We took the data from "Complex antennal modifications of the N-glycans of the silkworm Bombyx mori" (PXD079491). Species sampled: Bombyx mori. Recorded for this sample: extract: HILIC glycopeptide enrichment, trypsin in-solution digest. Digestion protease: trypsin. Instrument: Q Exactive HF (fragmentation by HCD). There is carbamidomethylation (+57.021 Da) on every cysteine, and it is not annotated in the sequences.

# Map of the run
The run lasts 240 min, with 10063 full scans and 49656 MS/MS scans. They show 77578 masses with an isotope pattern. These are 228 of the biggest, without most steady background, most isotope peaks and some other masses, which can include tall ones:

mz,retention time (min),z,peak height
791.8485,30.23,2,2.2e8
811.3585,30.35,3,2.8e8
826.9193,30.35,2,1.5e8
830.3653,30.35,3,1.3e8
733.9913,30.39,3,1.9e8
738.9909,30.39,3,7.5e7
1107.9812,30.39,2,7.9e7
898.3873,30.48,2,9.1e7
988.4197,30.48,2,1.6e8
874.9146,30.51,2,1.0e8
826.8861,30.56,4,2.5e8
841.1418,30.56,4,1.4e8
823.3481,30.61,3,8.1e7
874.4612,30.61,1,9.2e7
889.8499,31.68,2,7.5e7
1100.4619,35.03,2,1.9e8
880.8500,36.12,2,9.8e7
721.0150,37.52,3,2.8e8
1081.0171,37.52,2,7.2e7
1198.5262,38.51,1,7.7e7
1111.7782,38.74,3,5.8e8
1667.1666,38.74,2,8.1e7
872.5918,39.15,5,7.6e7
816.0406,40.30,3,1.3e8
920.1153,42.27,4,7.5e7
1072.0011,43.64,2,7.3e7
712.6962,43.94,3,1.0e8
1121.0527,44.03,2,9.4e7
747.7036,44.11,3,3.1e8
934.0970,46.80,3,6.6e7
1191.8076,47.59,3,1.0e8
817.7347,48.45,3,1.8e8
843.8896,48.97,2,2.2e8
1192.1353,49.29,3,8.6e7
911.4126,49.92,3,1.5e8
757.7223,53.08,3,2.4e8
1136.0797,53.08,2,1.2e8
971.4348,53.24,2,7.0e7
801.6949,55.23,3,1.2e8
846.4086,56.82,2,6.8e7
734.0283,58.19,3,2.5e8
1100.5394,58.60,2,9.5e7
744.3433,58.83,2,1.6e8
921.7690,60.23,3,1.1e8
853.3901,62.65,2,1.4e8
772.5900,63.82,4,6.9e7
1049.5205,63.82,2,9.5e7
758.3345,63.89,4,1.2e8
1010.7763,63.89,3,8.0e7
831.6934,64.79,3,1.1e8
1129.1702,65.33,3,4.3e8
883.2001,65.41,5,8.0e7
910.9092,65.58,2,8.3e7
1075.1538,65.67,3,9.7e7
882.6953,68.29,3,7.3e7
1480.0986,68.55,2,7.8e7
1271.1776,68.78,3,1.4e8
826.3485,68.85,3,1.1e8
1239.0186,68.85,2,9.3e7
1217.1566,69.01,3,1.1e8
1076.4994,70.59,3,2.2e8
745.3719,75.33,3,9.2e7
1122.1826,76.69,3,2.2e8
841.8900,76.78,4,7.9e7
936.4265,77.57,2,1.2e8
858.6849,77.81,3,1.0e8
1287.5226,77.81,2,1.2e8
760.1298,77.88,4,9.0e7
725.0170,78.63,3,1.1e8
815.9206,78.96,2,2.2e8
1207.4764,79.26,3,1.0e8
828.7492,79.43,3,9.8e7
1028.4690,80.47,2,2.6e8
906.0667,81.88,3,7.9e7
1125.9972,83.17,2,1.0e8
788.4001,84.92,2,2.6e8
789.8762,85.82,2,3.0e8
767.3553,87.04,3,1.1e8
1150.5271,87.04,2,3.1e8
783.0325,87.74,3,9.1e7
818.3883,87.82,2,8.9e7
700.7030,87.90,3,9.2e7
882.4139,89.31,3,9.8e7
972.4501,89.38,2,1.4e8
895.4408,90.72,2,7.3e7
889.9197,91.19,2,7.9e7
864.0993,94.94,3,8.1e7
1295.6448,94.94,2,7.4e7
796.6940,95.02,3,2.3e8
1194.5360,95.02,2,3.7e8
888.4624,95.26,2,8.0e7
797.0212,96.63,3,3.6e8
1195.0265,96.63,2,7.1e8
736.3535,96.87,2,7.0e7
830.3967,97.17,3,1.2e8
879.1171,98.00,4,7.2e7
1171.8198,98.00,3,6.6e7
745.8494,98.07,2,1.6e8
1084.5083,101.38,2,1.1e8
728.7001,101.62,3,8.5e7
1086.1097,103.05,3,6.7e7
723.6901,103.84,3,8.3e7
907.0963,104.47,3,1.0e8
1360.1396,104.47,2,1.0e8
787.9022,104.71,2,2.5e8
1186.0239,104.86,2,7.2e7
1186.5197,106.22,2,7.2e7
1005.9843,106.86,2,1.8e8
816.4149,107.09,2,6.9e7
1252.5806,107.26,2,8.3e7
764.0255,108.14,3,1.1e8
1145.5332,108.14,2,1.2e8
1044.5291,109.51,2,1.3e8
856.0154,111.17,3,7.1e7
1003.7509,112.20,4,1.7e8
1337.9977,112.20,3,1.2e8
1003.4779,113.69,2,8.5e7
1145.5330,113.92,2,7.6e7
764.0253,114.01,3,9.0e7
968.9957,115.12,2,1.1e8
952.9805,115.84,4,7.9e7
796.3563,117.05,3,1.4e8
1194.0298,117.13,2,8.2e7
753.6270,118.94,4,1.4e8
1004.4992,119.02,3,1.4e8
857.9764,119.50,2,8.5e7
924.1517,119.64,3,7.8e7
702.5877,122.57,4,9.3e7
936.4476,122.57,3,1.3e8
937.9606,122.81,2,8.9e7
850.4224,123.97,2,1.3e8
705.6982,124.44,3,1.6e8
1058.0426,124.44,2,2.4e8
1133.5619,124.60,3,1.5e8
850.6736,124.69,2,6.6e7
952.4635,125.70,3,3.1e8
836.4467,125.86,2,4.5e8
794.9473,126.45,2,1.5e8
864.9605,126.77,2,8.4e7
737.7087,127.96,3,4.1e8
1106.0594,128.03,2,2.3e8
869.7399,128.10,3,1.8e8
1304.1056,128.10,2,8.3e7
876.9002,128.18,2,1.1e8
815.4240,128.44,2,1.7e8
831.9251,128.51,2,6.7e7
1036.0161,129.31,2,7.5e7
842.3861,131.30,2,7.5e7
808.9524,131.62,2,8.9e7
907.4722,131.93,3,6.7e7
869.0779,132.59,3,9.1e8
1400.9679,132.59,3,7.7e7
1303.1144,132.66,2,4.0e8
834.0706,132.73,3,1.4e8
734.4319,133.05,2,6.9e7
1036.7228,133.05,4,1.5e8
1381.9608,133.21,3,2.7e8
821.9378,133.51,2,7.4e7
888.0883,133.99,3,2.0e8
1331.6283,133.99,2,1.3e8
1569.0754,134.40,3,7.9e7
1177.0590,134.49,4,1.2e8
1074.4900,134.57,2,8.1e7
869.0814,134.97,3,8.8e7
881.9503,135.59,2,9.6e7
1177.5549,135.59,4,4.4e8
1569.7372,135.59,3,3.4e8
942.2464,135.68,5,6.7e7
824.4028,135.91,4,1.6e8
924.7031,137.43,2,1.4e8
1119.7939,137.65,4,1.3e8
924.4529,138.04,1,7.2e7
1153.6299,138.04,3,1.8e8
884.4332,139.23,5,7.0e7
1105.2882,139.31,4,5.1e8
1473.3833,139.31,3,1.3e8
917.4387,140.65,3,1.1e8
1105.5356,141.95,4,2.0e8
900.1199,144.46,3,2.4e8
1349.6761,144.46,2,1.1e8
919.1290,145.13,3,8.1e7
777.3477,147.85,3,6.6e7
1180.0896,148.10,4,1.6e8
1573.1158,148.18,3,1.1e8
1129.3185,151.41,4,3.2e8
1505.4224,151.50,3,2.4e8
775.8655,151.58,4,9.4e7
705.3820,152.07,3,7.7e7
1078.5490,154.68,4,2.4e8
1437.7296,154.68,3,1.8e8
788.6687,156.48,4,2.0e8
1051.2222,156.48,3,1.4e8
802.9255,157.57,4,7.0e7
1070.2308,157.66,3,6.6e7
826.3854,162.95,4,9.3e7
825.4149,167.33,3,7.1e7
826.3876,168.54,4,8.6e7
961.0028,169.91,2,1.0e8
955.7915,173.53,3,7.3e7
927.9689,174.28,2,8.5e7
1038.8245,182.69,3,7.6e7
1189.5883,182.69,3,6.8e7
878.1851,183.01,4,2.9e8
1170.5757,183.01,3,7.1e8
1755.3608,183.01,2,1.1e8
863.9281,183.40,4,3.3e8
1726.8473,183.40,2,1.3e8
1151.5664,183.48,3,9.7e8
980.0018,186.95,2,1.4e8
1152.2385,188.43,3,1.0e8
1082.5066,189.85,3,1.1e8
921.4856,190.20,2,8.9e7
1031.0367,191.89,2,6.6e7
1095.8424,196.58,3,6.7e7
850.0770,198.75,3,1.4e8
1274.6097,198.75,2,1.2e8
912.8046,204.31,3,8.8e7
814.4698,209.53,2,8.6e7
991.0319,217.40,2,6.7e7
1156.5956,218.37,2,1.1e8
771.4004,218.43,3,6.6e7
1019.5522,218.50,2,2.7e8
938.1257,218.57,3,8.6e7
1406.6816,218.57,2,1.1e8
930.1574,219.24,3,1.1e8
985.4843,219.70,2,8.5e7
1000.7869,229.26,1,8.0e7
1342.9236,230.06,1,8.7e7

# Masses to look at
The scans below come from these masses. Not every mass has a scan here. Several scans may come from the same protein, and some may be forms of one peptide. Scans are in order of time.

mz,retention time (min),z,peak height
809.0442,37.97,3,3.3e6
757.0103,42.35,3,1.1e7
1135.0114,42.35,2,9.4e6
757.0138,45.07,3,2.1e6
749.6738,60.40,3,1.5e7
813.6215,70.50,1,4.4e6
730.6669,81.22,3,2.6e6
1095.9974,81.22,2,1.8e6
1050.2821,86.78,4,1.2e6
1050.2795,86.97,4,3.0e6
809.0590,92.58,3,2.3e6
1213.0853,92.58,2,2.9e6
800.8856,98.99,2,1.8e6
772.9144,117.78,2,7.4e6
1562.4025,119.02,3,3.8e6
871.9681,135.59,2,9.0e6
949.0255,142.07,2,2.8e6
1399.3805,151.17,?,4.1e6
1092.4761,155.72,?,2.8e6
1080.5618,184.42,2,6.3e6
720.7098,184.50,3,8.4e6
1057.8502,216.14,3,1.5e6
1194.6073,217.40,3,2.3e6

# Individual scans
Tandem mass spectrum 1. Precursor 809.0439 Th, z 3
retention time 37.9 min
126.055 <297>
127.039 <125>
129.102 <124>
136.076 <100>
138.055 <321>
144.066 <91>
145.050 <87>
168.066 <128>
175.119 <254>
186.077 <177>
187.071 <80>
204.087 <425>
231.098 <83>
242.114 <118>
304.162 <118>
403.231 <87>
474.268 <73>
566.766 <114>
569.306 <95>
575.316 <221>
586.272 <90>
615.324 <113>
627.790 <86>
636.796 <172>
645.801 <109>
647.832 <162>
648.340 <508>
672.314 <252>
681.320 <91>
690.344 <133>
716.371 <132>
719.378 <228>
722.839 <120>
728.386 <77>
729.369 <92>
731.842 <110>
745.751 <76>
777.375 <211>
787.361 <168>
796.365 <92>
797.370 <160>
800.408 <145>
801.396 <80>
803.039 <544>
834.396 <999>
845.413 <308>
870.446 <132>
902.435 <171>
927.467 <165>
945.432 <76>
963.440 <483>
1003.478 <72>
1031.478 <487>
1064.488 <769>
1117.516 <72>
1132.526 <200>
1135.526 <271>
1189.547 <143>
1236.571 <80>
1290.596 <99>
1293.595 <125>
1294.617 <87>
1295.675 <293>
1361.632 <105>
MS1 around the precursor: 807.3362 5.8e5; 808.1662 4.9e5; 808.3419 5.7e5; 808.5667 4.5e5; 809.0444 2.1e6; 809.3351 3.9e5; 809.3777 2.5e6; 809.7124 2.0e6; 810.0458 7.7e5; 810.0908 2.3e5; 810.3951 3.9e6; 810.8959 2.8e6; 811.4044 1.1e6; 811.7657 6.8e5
Assigned peaks: y1 +R = 175.119, y2 +E = 304.162, y3 +V = 403.231, y4 +A = 474.268, y5 +T = 575.316, y6 +D = 690.344, y7 +S = 777.375, y8 +G = 834.396, y9 +E = 963.440, y10 +T = 1064.488, y11 +A = 1135.526, y12 +T = 1236.571, y13 +G = 1293.595, b5 = 615.324, b6 +T = 716.371, b7 +E = 845.413, b8 +G = 902.435, b9 +E = 1031.478, b10 +T = 1132.526, b10++ = 566.766, b11 +G = 1189.547, b12 +T = 1290.596, b12++ = 645.801, b13 +A = 1361.632, b13++ = 681.320, b14++ +T = 731.842, b15++ +E = 796.365, y9-H2O = 945.432, y11-H2O = 1117.516, b11-H2O++ = 586.272, b12-H2O++ = 636.796, b13-H2O++ = 672.314, b14-H2O++ = 722.839, b15-H2O++ = 787.361, a9 = 1003.478, prec-H2O+++ = 803.039, internal EG = 187.071, internal TE = 231.098
First choice: RQQTTTEGETGTATEGSDTAVER - 99%

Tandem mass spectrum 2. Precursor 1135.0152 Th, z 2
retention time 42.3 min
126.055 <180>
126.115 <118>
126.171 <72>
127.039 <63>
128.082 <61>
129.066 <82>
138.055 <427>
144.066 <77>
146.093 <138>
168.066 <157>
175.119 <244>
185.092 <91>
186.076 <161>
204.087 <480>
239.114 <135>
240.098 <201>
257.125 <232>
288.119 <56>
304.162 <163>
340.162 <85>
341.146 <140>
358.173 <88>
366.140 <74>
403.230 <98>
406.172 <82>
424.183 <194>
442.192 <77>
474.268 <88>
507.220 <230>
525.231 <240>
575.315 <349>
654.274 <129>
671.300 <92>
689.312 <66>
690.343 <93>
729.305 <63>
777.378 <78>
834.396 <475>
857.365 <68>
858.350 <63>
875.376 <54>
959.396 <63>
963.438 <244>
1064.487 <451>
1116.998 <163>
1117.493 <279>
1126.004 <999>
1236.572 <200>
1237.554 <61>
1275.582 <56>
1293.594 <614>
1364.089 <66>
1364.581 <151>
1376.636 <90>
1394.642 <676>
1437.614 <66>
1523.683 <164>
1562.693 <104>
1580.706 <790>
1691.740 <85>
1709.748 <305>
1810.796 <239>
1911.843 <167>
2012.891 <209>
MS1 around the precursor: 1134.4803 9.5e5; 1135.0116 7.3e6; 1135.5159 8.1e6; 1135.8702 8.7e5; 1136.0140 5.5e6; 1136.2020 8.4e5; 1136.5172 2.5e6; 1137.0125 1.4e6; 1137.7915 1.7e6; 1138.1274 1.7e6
Relative to scan 1, this peptide measures about 156.09 Da lighter. Shared peaks include scan 1's y5, y6, y7, y8, y9, y10, y12 and y13. Moved by the same mass: that scan's b7 to 689.312 (b6 here), b9 to 875.376 (b8 here).
Assigned peaks: y1 +R = 175.119, y2 +E = 304.162, y3 +V = 403.230, y4 +A = 474.268, y5 +T = 575.315, y6 +D = 690.343, y7 +S = 777.378, y8 +G = 834.396, y9 +E = 963.438, y10 +T = 1064.487, y12 +TA = 1236.572, y13 +G = 1293.594, y14 +T = 1394.642, y15 +E = 1523.683, y16 +G = 1580.706, y17 +E = 1709.748, y18 +T = 1810.796, y19 +T = 1911.843, y20 +T = 2012.891, b2 +QQ = 257.125, b3 +T = 358.173, b6 +TTE = 689.312, b8 +GE = 875.376, y13-H2O = 1275.582, y14-H2O = 1376.636, y16-H2O = 1562.693, y17-H2O = 1691.740, b2-H2O = 239.114, b2-NH3 = 240.098, b3-H2O = 340.162, b3-NH3 = 341.146, b4-NH3 = 442.192, b6-H2O = 671.300, b7-NH3 = 729.305, b8-H2O = 857.365, b8-NH3 = 858.350, b9-NH3 = 959.396, prec-H2O++ = 1126.004, internal TEG = 288.119
First choice: QQTTTEGETGTATEGSDTAVER - 99%

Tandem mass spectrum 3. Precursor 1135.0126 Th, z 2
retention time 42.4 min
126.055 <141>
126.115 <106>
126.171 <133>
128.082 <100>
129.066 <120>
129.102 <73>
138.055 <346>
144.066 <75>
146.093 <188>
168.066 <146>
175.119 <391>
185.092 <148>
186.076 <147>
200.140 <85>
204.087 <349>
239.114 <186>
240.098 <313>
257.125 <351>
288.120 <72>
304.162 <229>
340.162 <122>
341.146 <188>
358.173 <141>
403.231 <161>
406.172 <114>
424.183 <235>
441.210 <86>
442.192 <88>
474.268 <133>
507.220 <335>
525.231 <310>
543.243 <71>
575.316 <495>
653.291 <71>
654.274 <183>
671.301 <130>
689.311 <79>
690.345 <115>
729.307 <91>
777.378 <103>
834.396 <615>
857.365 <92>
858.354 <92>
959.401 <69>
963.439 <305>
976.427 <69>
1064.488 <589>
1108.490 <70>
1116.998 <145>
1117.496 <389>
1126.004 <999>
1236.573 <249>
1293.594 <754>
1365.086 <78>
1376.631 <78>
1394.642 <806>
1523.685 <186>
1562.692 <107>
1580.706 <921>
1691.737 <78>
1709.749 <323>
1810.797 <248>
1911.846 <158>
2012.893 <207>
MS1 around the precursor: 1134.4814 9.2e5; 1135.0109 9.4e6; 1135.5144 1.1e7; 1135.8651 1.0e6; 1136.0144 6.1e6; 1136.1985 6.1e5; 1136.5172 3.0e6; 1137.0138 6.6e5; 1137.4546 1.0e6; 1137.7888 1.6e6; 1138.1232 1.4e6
The same precursor as scan 2 and at about the same time. Recurring here: scan 2's y13, y14, y15, y16, y17, y18, y19 and y20.
Assigned peaks: y1 +R = 175.119, y2 +E = 304.162, y3 +V = 403.231, y4 +A = 474.268, y5 +T = 575.316, y6 +D = 690.345, y7 +S = 777.378, y8 +G = 834.396, y9 +E = 963.439, y10 +T = 1064.488, y12 +TA = 1236.573, y13 +G = 1293.594, y14 +T = 1394.642, y15 +E = 1523.685, y16 +G = 1580.706, y17 +E = 1709.749, y18 +T = 1810.797, y19 +T = 1911.846, y20 +T = 2012.893, b2 +QQ = 257.125, b3 +T = 358.173, b6 +TTE = 689.311, b9 +GET = 976.427, y14-H2O = 1376.631, y16-H2O = 1562.692, y17-H2O = 1691.737, b2-H2O = 239.114, b2-NH3 = 240.098, b3-H2O = 340.162, b3-NH3 = 341.146, b4-H2O = 441.210, b4-NH3 = 442.192, b5-NH3 = 543.243, b6-H2O = 671.301, b7-NH3 = 729.307, b8-H2O = 857.365, b8-NH3 = 858.354, b9-NH3 = 959.401, prec-H2O++ = 1126.004, internal TEG = 288.120
First choice: QQTTTEGETGTATEGSDTAVER - 99%

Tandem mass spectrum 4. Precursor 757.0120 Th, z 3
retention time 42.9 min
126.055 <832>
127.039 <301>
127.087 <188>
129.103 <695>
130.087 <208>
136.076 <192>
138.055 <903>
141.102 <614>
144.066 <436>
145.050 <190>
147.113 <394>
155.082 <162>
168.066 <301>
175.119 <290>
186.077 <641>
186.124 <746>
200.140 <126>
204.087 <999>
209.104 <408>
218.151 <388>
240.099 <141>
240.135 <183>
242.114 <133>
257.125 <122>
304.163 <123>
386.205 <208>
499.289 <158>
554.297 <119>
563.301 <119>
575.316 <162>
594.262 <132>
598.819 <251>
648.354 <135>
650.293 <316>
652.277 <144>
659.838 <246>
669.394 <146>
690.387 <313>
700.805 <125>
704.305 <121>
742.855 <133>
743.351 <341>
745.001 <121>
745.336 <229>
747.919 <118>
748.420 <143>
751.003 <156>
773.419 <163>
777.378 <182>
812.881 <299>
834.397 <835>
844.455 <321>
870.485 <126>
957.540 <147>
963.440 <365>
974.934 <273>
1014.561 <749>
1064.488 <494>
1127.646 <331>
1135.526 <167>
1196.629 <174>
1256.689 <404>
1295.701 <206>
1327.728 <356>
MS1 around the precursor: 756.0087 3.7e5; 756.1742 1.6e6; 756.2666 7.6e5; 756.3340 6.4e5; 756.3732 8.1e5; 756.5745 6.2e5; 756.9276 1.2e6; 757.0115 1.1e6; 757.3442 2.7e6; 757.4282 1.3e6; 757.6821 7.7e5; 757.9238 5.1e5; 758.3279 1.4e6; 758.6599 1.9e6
The same neutral mass as scan 2, in a different charge state. The peaks in common include that scan's b2, y1, y2, y5, y7, y8, y9 and y10.
Assigned peaks: y1 +R = 175.119, y2 +E = 304.163, y5 +TAV = 575.316, y7 +SD = 777.378, y8 +G = 834.397, y9 +E = 963.440, y10 +T = 1064.488, y11 +A = 1135.526, b2 +QQ = 257.125, y3-NH3 = 386.205, b2-NH3 = 240.099, prec-H2O+++ = 751.003
First choice: QQTTTEGETGTATEGSDTAVER - 90%

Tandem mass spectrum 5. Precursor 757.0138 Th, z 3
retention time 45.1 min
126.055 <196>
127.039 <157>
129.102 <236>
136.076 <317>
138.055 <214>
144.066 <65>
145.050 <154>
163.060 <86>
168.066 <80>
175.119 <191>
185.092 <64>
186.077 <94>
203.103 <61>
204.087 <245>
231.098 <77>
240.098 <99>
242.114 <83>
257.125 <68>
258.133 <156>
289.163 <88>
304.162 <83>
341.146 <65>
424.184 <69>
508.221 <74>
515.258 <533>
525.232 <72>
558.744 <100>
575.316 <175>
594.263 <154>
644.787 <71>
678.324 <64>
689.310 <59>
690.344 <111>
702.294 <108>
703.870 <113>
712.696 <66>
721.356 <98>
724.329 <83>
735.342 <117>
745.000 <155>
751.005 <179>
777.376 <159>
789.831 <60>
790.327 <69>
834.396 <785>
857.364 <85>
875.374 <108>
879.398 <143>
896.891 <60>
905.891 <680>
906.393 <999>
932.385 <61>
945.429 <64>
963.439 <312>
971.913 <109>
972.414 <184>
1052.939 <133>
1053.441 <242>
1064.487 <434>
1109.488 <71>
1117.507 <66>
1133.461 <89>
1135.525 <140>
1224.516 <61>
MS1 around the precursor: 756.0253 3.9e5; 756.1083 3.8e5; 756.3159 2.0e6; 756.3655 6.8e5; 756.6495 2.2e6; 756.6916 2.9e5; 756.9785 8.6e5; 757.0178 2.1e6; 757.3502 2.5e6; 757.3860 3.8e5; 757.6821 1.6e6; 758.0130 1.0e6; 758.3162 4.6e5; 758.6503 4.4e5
Same neutral mass as scan 2, in a different charge state, but 3 min later. Recurring here: scan 2's y1, y2, y5, y6, y7, y8, y9 and y10.
Assigned peaks: y1 +R = 175.119, y2 +E = 304.162, y5 +TAV = 575.316, y6 +D = 690.344, y7 +S = 777.376, y8 +G = 834.396, y9 +E = 963.439, y10 +T = 1064.487, y11 +A = 1135.525, b2 +QQ = 257.125, b6 = 689.310, b8 +GE = 875.374, y9-H2O = 945.429, y11-H2O = 1117.507, y18-H2O++ = 896.891, b2-NH3 = 240.098, b3-NH3 = 341.146, b8-H2O = 857.364, prec-H2O+++ = 751.005
First choice: QQTTTEGETGTATEGSDTAVER - 99%

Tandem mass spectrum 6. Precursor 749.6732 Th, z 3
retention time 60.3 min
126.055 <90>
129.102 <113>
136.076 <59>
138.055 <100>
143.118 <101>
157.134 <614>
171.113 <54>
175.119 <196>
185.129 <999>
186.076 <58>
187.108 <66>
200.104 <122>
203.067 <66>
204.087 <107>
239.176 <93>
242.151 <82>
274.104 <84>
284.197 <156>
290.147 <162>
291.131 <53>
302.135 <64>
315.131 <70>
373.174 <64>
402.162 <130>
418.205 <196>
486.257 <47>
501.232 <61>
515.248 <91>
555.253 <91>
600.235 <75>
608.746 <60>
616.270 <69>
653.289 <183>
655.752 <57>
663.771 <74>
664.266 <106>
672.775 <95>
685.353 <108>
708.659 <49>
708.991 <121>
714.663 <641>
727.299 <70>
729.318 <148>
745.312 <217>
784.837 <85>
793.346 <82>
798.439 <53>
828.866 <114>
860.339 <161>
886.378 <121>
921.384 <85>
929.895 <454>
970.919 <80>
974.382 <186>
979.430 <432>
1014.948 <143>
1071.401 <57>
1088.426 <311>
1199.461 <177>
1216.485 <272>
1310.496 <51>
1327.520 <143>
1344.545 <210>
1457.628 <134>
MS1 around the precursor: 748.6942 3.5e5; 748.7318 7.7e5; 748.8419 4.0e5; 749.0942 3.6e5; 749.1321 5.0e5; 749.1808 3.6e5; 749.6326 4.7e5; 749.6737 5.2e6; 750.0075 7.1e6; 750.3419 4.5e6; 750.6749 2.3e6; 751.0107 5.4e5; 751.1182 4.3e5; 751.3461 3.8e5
Assigned peaks: no ion series assigned
First choice: unidentified

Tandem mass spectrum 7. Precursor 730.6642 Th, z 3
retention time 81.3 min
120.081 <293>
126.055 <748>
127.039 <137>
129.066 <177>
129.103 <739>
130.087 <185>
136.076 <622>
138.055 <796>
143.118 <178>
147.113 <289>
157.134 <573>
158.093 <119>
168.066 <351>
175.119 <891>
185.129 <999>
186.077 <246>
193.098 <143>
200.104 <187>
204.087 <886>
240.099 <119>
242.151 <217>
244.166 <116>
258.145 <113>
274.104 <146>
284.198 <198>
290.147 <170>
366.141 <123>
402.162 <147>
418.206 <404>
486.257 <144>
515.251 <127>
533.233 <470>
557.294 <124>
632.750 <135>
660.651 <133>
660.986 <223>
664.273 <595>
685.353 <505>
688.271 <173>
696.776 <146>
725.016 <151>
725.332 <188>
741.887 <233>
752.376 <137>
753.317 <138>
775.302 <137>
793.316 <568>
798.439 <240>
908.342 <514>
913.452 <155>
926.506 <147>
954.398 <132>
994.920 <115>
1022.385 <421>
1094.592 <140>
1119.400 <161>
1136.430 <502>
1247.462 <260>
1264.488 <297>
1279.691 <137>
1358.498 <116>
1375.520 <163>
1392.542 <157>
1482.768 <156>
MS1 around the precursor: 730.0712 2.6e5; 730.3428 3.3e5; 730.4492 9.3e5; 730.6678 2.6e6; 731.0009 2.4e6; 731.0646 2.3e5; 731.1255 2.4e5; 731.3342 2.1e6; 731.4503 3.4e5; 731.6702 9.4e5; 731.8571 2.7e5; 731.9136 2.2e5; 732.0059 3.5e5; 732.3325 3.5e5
Assigned peaks: y1 +R = 175.119, y2 +D = 290.147, y3 +Q = 418.206, y4 +D = 533.233, y5 +M = 664.273, y6 +E = 793.316, y7 +D = 908.342, y8 +N = 1022.385, y9 +N = 1136.430, y10 +Q = 1264.488, y10++ = 632.750, y11 +Q = 1392.542, y11++ = 696.776, y12++ +L = 753.317, b2 +IA = 185.129, b3 +V = 284.198, b5 +SD = 486.257, b6 +A = 557.294, b7 +Q = 685.353, b8 +L = 798.439, y1-NH3 = 158.093, y6-H2O = 775.302, y9-NH3 = 1119.400, y10-NH3 = 1247.462, y11-NH3 = 1375.520, y17-NH3++ = 994.920, a2 = 157.134, internal AQ = 200.104, internal QL = 242.151, internal AVS = 258.145, internal SDA = 274.104, internal SDAQ = 402.162
First choice: IAVSDAQLQQNNDEMDQDR - 99%

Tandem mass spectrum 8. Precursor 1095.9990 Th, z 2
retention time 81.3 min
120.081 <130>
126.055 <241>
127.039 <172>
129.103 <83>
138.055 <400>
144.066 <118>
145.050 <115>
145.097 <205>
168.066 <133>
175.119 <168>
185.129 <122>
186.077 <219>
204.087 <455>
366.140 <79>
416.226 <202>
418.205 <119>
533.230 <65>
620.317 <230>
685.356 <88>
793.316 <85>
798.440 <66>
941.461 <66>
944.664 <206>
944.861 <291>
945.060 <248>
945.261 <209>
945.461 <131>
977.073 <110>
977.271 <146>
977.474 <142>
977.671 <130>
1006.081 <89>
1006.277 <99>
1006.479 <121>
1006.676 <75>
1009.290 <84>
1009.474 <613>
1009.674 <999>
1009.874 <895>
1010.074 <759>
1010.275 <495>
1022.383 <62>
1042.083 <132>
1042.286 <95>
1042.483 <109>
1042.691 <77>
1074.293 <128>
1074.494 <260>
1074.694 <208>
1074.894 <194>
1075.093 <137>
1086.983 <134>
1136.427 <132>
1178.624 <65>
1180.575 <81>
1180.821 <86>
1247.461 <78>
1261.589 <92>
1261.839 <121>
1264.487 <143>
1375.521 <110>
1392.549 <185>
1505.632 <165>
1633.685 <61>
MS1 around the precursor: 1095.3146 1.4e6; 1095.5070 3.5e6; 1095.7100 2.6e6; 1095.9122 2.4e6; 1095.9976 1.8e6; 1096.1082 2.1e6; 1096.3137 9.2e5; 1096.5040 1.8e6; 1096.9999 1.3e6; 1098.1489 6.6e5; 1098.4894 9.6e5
Assigned peaks: y1 +R = 175.119, y3 +QD = 418.205, y4 +D = 533.230, y6 +EM = 793.316, y8 +ND = 1022.383, y9 +N = 1136.427, y10 +Q = 1264.487, y11 +Q = 1392.549, y12 +L = 1505.632, y13 +Q = 1633.685, b2 +IA = 185.129, b7 = 685.356, b8 +L = 798.440, y10-NH3 = 1247.461, y11-NH3 = 1375.521, prec-NH3++ = 1086.983
First choice: IAVSDAQLQQNNDEMDQDR with an M+1 precursor - 90%

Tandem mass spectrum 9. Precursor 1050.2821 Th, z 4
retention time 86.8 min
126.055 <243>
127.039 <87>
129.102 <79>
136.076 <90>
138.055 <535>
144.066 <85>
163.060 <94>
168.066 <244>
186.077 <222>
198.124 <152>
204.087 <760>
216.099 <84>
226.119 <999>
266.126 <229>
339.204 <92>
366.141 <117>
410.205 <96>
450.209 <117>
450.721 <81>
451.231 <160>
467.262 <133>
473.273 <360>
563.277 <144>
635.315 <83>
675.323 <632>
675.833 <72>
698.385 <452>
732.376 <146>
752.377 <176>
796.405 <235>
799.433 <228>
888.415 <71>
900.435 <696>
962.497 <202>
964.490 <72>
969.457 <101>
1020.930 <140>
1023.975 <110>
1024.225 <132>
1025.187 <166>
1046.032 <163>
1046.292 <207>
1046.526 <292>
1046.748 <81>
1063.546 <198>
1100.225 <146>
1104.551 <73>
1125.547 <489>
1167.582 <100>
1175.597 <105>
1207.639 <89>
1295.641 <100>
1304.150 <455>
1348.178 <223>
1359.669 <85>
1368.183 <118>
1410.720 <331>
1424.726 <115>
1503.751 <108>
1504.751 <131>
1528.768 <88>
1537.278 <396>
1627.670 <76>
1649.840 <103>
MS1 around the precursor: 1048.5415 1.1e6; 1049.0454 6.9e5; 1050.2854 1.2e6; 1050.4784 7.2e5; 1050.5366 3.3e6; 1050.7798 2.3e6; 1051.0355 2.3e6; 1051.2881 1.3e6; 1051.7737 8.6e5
Assigned peaks: y24++ = 1368.183, y25++ +L = 1424.726, b11++ = 675.833, b12++ +L = 732.376, y1-H2O = 129.102, y5-NH3 = 635.315, y14-H2O = 1649.840, y24-NH3++ = 1359.669, b27-NH3++ = 1528.768, prec-NH3++++ = 1046.032, imm(Y) = 136.076
First choice: EINLLESKYMELNQLQAGLIDDSLRSVNTEEINFMK - 60%

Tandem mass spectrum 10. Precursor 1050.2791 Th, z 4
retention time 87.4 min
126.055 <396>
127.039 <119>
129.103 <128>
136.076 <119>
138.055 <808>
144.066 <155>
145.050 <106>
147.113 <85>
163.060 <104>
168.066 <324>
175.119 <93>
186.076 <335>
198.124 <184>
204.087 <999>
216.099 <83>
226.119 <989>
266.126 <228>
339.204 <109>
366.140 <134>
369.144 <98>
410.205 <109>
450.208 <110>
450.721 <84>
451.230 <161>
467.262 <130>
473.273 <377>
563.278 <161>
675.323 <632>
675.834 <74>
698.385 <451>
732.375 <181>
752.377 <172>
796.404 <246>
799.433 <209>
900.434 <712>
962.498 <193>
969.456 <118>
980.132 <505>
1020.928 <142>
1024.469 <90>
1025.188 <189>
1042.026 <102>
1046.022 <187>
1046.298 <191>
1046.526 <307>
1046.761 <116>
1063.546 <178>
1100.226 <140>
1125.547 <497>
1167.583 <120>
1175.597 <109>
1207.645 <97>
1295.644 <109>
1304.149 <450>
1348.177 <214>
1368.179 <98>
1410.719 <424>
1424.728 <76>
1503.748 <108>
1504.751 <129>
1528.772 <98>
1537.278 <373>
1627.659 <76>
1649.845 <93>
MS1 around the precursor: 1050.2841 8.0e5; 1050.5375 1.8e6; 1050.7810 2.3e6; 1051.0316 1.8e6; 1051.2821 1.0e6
Assigned peaks: y1 +K = 147.113, y9 = 1125.547, y24++ = 1368.179, y25++ +L = 1424.728, b7 = 799.433, b11++ = 675.834, b12++ +L = 732.375, b27++ = 1537.278, b27+++ = 1025.188, y1-H2O = 129.103, y14-H2O = 1649.845, b27-NH3++ = 1528.772, prec-NH3++++ = 1046.022, imm(Y) = 136.076
First choice: EINLLESKYMELNQLQAGLIDDSLRSVNTEEINFMK - 60%

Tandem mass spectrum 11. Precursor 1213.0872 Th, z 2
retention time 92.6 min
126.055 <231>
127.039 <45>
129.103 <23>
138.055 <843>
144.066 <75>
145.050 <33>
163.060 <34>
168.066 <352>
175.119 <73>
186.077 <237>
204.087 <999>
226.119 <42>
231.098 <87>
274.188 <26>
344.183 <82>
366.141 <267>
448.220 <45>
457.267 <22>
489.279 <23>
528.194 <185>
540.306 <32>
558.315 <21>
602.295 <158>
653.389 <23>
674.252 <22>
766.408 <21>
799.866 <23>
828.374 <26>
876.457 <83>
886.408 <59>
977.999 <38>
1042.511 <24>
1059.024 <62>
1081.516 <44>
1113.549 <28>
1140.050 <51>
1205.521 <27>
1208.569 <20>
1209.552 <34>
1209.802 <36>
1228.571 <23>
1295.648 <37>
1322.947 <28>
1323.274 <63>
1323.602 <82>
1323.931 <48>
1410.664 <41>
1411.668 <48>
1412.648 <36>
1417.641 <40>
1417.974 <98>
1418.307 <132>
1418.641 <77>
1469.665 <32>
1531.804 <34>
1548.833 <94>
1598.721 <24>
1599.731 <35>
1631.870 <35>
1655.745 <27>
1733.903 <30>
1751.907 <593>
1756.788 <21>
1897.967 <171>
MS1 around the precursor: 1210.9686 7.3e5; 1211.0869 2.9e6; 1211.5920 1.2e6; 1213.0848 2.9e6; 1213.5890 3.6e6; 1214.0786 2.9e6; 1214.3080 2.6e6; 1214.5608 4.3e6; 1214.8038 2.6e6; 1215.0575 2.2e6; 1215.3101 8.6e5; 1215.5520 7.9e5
Assigned peaks: y1 +R = 175.119, y2 +V = 274.188, y4 +TN = 489.279, b2 +TE = 231.098, b3 +I = 344.183, b4 +I = 457.267, b5 +T = 558.315, b5-H2O = 540.306, b6-H2O = 653.389, HexNAc fragment oxonium = 138.055, HexNAc fragment oxonium = 144.066, HexNAc-2H2O oxonium = 168.066, HexNAc-H2O oxonium = 186.077, HexNAc oxonium = 204.087, HexHexNAc oxonium = 366.141, Hex2HexNAc oxonium = 528.194, Y1++ = 876.457, Y2++ = 977.999, Y3++ = 1059.024, Y4++ = 1140.050, Y0 = 1548.833, Y1 = 1751.907, Y1+Fuc = 1897.967
First choice: TEIITLSSNTTNVR with an N-glycan of about 876 Da, composition not settled - 90%

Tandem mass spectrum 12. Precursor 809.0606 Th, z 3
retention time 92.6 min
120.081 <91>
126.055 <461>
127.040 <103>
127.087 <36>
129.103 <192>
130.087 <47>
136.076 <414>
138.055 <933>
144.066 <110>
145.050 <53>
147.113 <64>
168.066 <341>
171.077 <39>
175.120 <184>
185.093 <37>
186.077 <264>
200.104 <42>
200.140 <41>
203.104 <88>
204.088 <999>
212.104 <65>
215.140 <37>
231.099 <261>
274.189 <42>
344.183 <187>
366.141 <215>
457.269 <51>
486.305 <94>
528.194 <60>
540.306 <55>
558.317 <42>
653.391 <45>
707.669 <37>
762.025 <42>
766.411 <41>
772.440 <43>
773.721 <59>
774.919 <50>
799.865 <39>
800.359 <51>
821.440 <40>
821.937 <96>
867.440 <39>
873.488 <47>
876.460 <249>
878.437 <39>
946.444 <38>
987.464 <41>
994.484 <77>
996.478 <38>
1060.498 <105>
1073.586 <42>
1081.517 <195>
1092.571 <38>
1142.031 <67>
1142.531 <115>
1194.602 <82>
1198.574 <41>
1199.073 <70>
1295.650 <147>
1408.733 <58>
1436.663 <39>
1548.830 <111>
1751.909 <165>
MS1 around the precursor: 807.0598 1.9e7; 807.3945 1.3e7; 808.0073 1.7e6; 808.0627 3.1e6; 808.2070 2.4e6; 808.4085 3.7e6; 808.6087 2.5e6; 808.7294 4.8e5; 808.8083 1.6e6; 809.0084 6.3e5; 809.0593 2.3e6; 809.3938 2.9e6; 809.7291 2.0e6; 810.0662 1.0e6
Assigned peaks: y1 +R = 175.120, y2 +V = 274.189, y8 = 878.437, y10 +TL = 1092.571, b2 +TE = 231.099, b3 +I = 344.183, b4 +I = 457.269, b5 +T = 558.317, b5-H2O = 540.306, b6-H2O = 653.391, a2 = 203.104, HexNAc fragment oxonium = 138.055, HexNAc fragment oxonium = 144.066, HexNAc-2H2O oxonium = 168.066, HexNAc-H2O oxonium = 186.077, HexNAc oxonium = 204.088, HexHexNAc oxonium = 366.141, Hex2HexNAc oxonium = 528.194, Y0++ = 774.919, Y1++ = 876.460, Y0 = 1548.830, Y1 = 1751.909, internal IT = 215.140
First choice: TEIITLSSNTTNVR carrying about 876 Da of N-glycan of unsettled composition - 90%

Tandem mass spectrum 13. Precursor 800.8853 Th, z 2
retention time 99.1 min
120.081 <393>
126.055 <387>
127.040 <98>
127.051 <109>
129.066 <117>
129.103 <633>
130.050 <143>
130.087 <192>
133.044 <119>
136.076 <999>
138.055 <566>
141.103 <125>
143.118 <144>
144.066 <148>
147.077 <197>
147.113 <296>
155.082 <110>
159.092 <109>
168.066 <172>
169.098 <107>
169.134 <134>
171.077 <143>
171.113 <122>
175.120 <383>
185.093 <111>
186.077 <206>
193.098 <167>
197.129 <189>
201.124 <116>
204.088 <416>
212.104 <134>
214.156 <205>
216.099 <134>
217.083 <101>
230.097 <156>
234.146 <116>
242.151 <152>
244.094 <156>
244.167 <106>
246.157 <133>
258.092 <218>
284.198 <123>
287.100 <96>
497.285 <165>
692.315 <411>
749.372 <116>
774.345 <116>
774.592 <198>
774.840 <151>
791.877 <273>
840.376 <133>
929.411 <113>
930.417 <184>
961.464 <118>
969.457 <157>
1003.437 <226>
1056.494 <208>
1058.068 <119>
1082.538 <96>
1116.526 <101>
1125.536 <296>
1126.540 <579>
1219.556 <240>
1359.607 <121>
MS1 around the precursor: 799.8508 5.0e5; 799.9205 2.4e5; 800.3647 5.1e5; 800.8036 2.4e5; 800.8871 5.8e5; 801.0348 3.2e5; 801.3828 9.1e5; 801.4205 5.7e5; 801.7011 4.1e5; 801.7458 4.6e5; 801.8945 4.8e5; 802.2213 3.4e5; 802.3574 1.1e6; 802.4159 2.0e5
Assigned peaks: y1 +K = 147.113, y2 +S = 234.146, y7 = 840.376, y8 +Y = 1003.437, y9 +L = 1116.526, y11 +NE = 1359.607, b2 +QL = 242.151, y1-H2O = 129.103, y1-NH3 = 130.087, a2 = 214.156, prec-H2O++ = 791.877, imm(Y) = 136.076
First choice: QLNELYEQYGESK - 99%

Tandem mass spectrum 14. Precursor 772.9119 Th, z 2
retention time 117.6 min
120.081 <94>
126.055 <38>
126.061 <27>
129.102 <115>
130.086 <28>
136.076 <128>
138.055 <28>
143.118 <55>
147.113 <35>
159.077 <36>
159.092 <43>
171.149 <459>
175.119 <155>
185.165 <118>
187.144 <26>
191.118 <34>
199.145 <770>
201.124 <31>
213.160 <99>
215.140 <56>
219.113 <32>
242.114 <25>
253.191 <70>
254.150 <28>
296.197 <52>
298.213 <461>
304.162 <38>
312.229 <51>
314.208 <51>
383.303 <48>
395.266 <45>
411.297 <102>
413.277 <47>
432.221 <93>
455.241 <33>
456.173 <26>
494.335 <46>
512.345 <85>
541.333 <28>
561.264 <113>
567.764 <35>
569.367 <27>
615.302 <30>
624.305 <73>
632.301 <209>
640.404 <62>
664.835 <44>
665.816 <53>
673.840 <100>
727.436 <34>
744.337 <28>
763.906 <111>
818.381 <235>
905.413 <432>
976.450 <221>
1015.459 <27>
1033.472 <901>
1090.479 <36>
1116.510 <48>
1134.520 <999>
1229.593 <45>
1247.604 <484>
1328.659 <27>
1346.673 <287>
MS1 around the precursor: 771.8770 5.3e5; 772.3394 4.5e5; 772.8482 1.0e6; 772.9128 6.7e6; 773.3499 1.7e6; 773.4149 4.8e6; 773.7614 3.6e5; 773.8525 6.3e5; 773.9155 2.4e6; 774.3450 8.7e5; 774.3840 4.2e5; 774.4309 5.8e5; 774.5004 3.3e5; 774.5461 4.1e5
Assigned peaks: y1 +R = 175.119, y2 +E = 304.162, y3 +Q = 432.221, y4 +E = 561.264, y5 +A = 632.301, y6 +W = 818.381, y7 +S = 905.413, y8 +A = 976.450, y9 +G = 1033.472, y10 +T = 1134.520, y10++ = 567.764, y11 +L = 1247.604, y11++ = 624.305, y12 +V = 1346.673, y12++ = 673.840, b2 +VV = 199.145, b3 +V = 298.213, b4 +L = 411.297, b5 +T = 512.345, b6 +G = 569.367, b7 +A = 640.404, b8 +S = 727.436, y9-H2O = 1015.459, y10-H2O = 1116.510, y11-H2O = 1229.593, y11-H2O++ = 615.302, y12-H2O = 1328.659, y12-H2O++ = 664.835, b5-H2O = 494.335, a2 = 171.149, a4 = 383.303, prec-H2O++ = 763.906, internal TG = 159.077, internal VL-CO = 185.165, internal LT-CO = 187.144, internal VL = 213.160, internal LT = 215.140, internal VLT-H2O = 296.197, internal VVL = 312.229, internal VLT = 314.208, internal VVLT = 413.277, imm(W) = 159.092
First choice: VVVLTGASWAEQER - 99%

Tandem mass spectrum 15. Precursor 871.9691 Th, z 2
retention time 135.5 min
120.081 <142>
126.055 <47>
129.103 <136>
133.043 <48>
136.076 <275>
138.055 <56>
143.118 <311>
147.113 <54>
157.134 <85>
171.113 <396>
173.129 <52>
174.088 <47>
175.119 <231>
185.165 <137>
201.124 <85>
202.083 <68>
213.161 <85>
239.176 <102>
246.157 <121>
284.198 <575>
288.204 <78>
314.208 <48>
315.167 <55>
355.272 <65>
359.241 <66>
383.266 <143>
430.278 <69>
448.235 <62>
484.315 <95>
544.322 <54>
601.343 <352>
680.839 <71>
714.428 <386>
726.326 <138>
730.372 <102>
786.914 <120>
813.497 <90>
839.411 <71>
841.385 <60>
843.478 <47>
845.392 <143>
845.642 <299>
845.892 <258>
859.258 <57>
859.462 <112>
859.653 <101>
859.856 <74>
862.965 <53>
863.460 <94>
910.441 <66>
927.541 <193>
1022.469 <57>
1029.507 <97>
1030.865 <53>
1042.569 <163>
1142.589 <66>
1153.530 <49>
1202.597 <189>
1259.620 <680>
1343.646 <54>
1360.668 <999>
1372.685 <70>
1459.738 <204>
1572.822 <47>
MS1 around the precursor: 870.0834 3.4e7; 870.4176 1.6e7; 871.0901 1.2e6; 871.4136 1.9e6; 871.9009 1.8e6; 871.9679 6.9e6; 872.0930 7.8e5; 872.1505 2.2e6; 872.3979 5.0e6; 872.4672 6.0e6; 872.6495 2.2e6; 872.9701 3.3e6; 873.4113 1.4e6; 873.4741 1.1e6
Assigned peaks: y1 +R = 175.119, y2 +A = 246.157, y3 +L = 359.241, y4 +A = 430.278, y5 +N = 544.322, y6 +G = 601.343, y7 +L = 714.428, y8 +V = 813.497, y9 +N = 927.541, y10 +D = 1042.569, y11 +C = 1202.597, y12 +G = 1259.620, y13 +T = 1360.668, y13++ = 680.839, y14 +V = 1459.738, y14++ = 730.372, y15 +L = 1572.822, y15++ = 786.914, b2 +AV = 171.113, b3 +L = 284.198, b4 +V = 383.266, b5 +T = 484.315, b10 = 1029.507, b11 +L = 1142.589, y13-NH3 = 1343.646, a2 = 143.118, a4 = 355.272, prec-H2O++ = 862.965, prec-NH3++ = 863.460, internal VT-CO = 173.129, internal VL-CO = 185.165, internal VT = 201.124, internal VL = 213.161, internal LVT = 314.208, imm(C(cam)) = 133.043
First choice: AVLVTGCDNVLGNALAR - 99%

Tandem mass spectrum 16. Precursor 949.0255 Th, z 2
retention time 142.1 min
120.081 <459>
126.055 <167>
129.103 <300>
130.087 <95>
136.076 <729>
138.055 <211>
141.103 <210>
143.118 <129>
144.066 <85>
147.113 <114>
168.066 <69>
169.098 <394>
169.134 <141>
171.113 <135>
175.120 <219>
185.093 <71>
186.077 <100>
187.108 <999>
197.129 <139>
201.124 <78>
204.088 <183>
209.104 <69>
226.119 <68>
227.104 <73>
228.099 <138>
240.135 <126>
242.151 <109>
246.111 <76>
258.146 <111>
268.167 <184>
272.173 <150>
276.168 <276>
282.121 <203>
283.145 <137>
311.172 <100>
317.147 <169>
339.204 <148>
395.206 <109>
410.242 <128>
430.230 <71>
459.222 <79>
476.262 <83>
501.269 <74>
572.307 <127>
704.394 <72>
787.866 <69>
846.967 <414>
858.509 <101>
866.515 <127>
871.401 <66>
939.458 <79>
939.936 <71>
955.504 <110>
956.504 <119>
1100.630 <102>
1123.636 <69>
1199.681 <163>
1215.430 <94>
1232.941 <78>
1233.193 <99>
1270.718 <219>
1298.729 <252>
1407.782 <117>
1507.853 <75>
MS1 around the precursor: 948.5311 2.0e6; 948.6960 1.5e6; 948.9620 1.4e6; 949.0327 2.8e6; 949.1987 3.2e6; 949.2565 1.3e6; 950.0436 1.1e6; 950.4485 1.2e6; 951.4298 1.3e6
Assigned peaks: y1 +R = 175.120, y2 +T = 276.168, y8 = 858.509, y11 +NNI = 1199.681, y12 +A = 1270.718, y13 +H = 1407.782, y13++ = 704.394, b2 +VA = 171.113, b3 +A = 242.151, a2 = 143.118, imm(F) = 120.081
First choice: VAAFTHANNIALVIADTR - 90%

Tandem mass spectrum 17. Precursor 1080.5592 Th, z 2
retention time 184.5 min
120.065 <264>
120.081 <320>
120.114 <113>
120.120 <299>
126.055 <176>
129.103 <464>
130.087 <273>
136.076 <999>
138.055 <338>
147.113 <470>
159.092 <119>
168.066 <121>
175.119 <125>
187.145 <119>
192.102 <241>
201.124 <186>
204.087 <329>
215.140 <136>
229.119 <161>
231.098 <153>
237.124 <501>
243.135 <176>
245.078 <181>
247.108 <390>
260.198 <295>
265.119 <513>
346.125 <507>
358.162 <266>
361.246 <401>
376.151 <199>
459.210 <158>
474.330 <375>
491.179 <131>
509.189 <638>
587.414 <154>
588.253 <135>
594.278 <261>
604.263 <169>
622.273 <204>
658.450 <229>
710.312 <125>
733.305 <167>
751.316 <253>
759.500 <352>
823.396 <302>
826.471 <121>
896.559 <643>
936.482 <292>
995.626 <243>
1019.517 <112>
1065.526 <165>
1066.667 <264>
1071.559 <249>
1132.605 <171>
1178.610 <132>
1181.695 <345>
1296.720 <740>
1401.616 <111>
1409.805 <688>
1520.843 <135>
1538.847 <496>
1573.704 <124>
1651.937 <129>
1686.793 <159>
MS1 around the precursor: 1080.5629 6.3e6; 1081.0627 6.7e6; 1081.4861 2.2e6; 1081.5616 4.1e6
Assigned peaks: y1 +K = 147.113, y2 +L = 260.198, y3 +T = 361.246, y4 +L = 474.330, y5 +I = 587.414, y6 +A = 658.450, y7 +T = 759.500, y8 +H = 896.559, y9 +V = 995.626, y10 +A = 1066.667, y11 +D = 1181.695, y12 +D = 1296.720, y13 +L = 1409.805, y14 +E = 1538.847, y15 +L = 1651.937, y15++ = 826.471, b2 +YT = 265.119, b4 +ED = 509.189, b5 +L = 622.273, b6 +E = 751.316, b12 = 1401.616, b14 +TA = 1573.704, b15 +I = 1686.793, y1-H2O = 129.103, y1-NH3 = 130.087, y14-H2O = 1520.843, b2-H2O = 247.108, b3-H2O = 376.151, b4-H2O = 491.179, b5-H2O = 604.263, b6-H2O = 733.305, a2 = 237.124, a5 = 594.278, prec-H2O++ = 1071.559, internal LT-CO = 187.145, internal DL-CO = 201.124, internal LT = 215.140, internal DL = 229.119, internal TE = 231.098, internal LE = 243.135, internal ED = 245.078, internal TED = 346.125, internal EDL = 358.162, internal TEDL = 459.210, imm(Y) = 136.076
First choice: YTEDLELDDAVHTAILTLK - 99%

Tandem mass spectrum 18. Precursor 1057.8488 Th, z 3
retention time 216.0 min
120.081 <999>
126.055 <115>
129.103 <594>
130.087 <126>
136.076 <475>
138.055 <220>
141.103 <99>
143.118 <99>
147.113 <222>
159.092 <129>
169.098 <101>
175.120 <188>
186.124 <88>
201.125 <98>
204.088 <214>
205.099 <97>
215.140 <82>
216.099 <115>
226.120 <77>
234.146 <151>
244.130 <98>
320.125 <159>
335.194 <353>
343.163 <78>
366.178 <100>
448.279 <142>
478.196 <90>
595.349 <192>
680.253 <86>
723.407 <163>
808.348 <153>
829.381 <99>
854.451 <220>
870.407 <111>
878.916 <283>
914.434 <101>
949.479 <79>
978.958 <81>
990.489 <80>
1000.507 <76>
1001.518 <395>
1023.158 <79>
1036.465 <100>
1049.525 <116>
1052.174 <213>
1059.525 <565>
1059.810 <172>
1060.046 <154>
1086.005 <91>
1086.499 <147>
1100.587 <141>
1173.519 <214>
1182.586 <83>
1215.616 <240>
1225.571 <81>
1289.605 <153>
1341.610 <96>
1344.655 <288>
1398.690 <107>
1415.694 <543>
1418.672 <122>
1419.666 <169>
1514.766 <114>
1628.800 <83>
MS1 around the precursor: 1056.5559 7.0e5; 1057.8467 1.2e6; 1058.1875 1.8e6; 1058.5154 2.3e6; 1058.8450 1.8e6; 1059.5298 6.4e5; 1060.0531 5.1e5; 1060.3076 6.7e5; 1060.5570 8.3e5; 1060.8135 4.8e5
Assigned peaks: y1 +K = 147.113, y2 +S = 234.146, y3 +T = 335.194, y4 +I = 448.279, y5 +F = 595.349, y6 +Q = 723.407, y7 +M = 854.451, y8 +F = 1001.518, y9 +V = 1100.587, y10 +D = 1215.616, y11 +E = 1344.655, y12 +A = 1415.694, y13 +V = 1514.766, y14 +N = 1628.800, y22++ = 1182.586, b2 +FG = 205.099, b3 +D = 320.125, b5 +SA = 478.196, b7 +SD = 680.253, b8 +K = 808.348, b12 = 1173.519, b14 +PA = 1341.610, b17++ +TTN = 829.381, b18++ +V = 878.916, b19++ +A = 914.434, b20++ +E = 978.958, b21++ +D = 1036.465, b22++ +V = 1086.005, y1-H2O = 129.103, y1-NH3 = 130.087, b18-NH3++ = 870.407, prec-NH3+++ = 1052.174, internal PA-CO = 141.103, internal PA = 169.098, internal IT = 215.140, internal TN = 216.099, internal DK = 244.130, internal PGPN = 366.178, imm(F) = 120.081, b22++ isotope = 1086.499
First choice: FGDSASDKPGPNPATTNVAEDVFMQFITSK - 99%

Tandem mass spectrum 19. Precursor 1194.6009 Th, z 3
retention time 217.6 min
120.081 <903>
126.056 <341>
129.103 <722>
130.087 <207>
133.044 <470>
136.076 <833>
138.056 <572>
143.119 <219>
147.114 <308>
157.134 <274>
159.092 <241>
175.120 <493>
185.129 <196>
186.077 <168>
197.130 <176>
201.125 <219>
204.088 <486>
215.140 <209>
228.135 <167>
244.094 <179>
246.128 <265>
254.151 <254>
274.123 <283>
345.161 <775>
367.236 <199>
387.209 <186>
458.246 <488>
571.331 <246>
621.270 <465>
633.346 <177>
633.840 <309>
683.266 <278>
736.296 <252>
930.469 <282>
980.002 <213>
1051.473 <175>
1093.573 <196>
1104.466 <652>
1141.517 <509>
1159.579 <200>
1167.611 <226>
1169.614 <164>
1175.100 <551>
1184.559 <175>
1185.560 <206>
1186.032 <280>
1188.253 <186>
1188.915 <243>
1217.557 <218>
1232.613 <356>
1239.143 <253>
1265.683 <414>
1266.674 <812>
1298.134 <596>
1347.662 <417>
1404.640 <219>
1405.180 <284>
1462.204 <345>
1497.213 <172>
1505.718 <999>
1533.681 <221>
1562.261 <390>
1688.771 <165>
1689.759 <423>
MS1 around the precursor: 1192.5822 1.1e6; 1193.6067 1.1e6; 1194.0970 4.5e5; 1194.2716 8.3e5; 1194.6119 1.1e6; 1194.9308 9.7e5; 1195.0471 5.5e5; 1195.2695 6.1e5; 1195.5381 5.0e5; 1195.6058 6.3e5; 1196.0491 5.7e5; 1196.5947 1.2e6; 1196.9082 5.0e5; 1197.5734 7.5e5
Assigned peaks: y1 +K = 147.114, y11 = 1169.614, y12 +P = 1266.674, y12++ = 633.840, b2 +PV = 197.130, b15 = 1688.771, y1-H2O = 129.103, y1-NH3 = 130.087, prec-NH3+++ = 1188.253, imm(F) = 120.081, imm(W) = 159.092
First choice: PVAEEFQASWADEVEIDQGVLPPPSEVVEN(deam)GLK with an M+2 precursor - 50% or PVAEEFQASWADEVEIDQGVLPPPSEVVENGLK with an M+3 precursor - 10%
A deamidated peptide is hard to tell from a heavier isotope of the unmodified one.

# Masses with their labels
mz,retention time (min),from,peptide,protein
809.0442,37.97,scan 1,RQQTTTEGETGTATEGSDTAVER,26S proteasome non-ATPase regulatory subunit 4 (Q2F5X3)
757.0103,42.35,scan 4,QQTTTEGETGTATEGSDTAVER,26S proteasome non-ATPase regulatory subunit 4 (Q2F5X3)
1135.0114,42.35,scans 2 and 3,QQTTTEGETGTATEGSDTAVER,26S proteasome non-ATPase regulatory subunit 4 (Q2F5X3)
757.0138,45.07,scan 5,QQTTTEGETGTATEGSDTAVER,26S proteasome non-ATPase regulatory subunit 4 (Q2F5X3)
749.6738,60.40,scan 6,unknown,-
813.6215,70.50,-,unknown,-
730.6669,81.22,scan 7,IAVSDAQLQQNNDEMDQDR,E1 ubiquitin-activating enzyme (A0A8R2AJ07)
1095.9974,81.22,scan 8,IAVSDAQLQQNNDEMDQDR with an M+1 precursor,E1 ubiquitin-activating enzyme (A0A8R2AJ07)
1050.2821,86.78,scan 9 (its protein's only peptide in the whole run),EINLLESKYMELNQLQAGLIDDSLRSVNTEEINFMK (uncertain),"Centrosomal protein of 290 kDa (A0A8R2C4Y3), if the peptide is right (rests on one peptide)"
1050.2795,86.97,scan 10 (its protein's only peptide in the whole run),EINLLESKYMELNQLQAGLIDDSLRSVNTEEINFMK (uncertain),"Centrosomal protein of 290 kDa (A0A8R2C4Y3), if the peptide is right (rests on one peptide)"
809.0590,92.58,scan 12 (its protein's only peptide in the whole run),"TEIITLSSNTTNVR, glycosylated (about 876 Da of glycan, composition uncertain)",Alpha-mannosidase (A0A8R2ALX3) (rests on one peptide)
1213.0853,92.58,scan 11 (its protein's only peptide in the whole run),TEIITLSSNTTNVR plus an N-glycan near 876 Da; its composition is open,Alpha-mannosidase (A0A8R2ALX3) (rests on one peptide)
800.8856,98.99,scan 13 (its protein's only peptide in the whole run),QLNELYEQYGESK,gpx (rests on one peptide)
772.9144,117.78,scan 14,VVVLTGASWAEQER,E1 ubiquitin-activating enzyme (A0A8R2AJ07)
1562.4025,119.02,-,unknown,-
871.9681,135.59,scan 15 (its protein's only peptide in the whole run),AVLVTGCDNVLGNALAR,"D-beta-hydroxybutyrate dehydrogenase, mitochondrial (A0A8R2M7P5) (rests on one peptide)"
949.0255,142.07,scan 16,VAAFTHANNIALVIADTR,E1 ubiquitin-activating enzyme (A0A8R2AJ07)
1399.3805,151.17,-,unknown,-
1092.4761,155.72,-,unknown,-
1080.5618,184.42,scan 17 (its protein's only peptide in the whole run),YTEDLELDDAVHTAILTLK,Proteasome subunit alpha type (Q1HQB7) (rests on one peptide)
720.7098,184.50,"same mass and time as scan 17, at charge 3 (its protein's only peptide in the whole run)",YTEDLELDDAVHTAILTLK,Proteasome subunit alpha type (Q1HQB7) (rests on one peptide)
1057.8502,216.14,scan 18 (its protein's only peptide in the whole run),FGDSASDKPGPNPATTNVAEDVFMQFITSK,eIF3-S4 (rests on one peptide)
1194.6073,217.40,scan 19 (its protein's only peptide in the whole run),PVAEEFQASWADEVEIDQGVLPPPSEVVEN(deam)GLK with an M+2 precursor (only a guess),"eIF3-S4, if the peptide is right (rests on one peptide)"

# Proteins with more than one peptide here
- Scans 1, 2, 3, 4 and 5: 2 peptides of 26S proteasome non-ATPase regulatory subunit 4 (778515, Q2F5X3). These scans cover residues 240-262 of its 362 residues.
- Scans 7, 8, 14 and 16: 3 peptides of E1 ubiquitin-activating enzyme (A0A8R2AJ07). These scans cover residues 154-185 and 798-816 of its 1043 residues.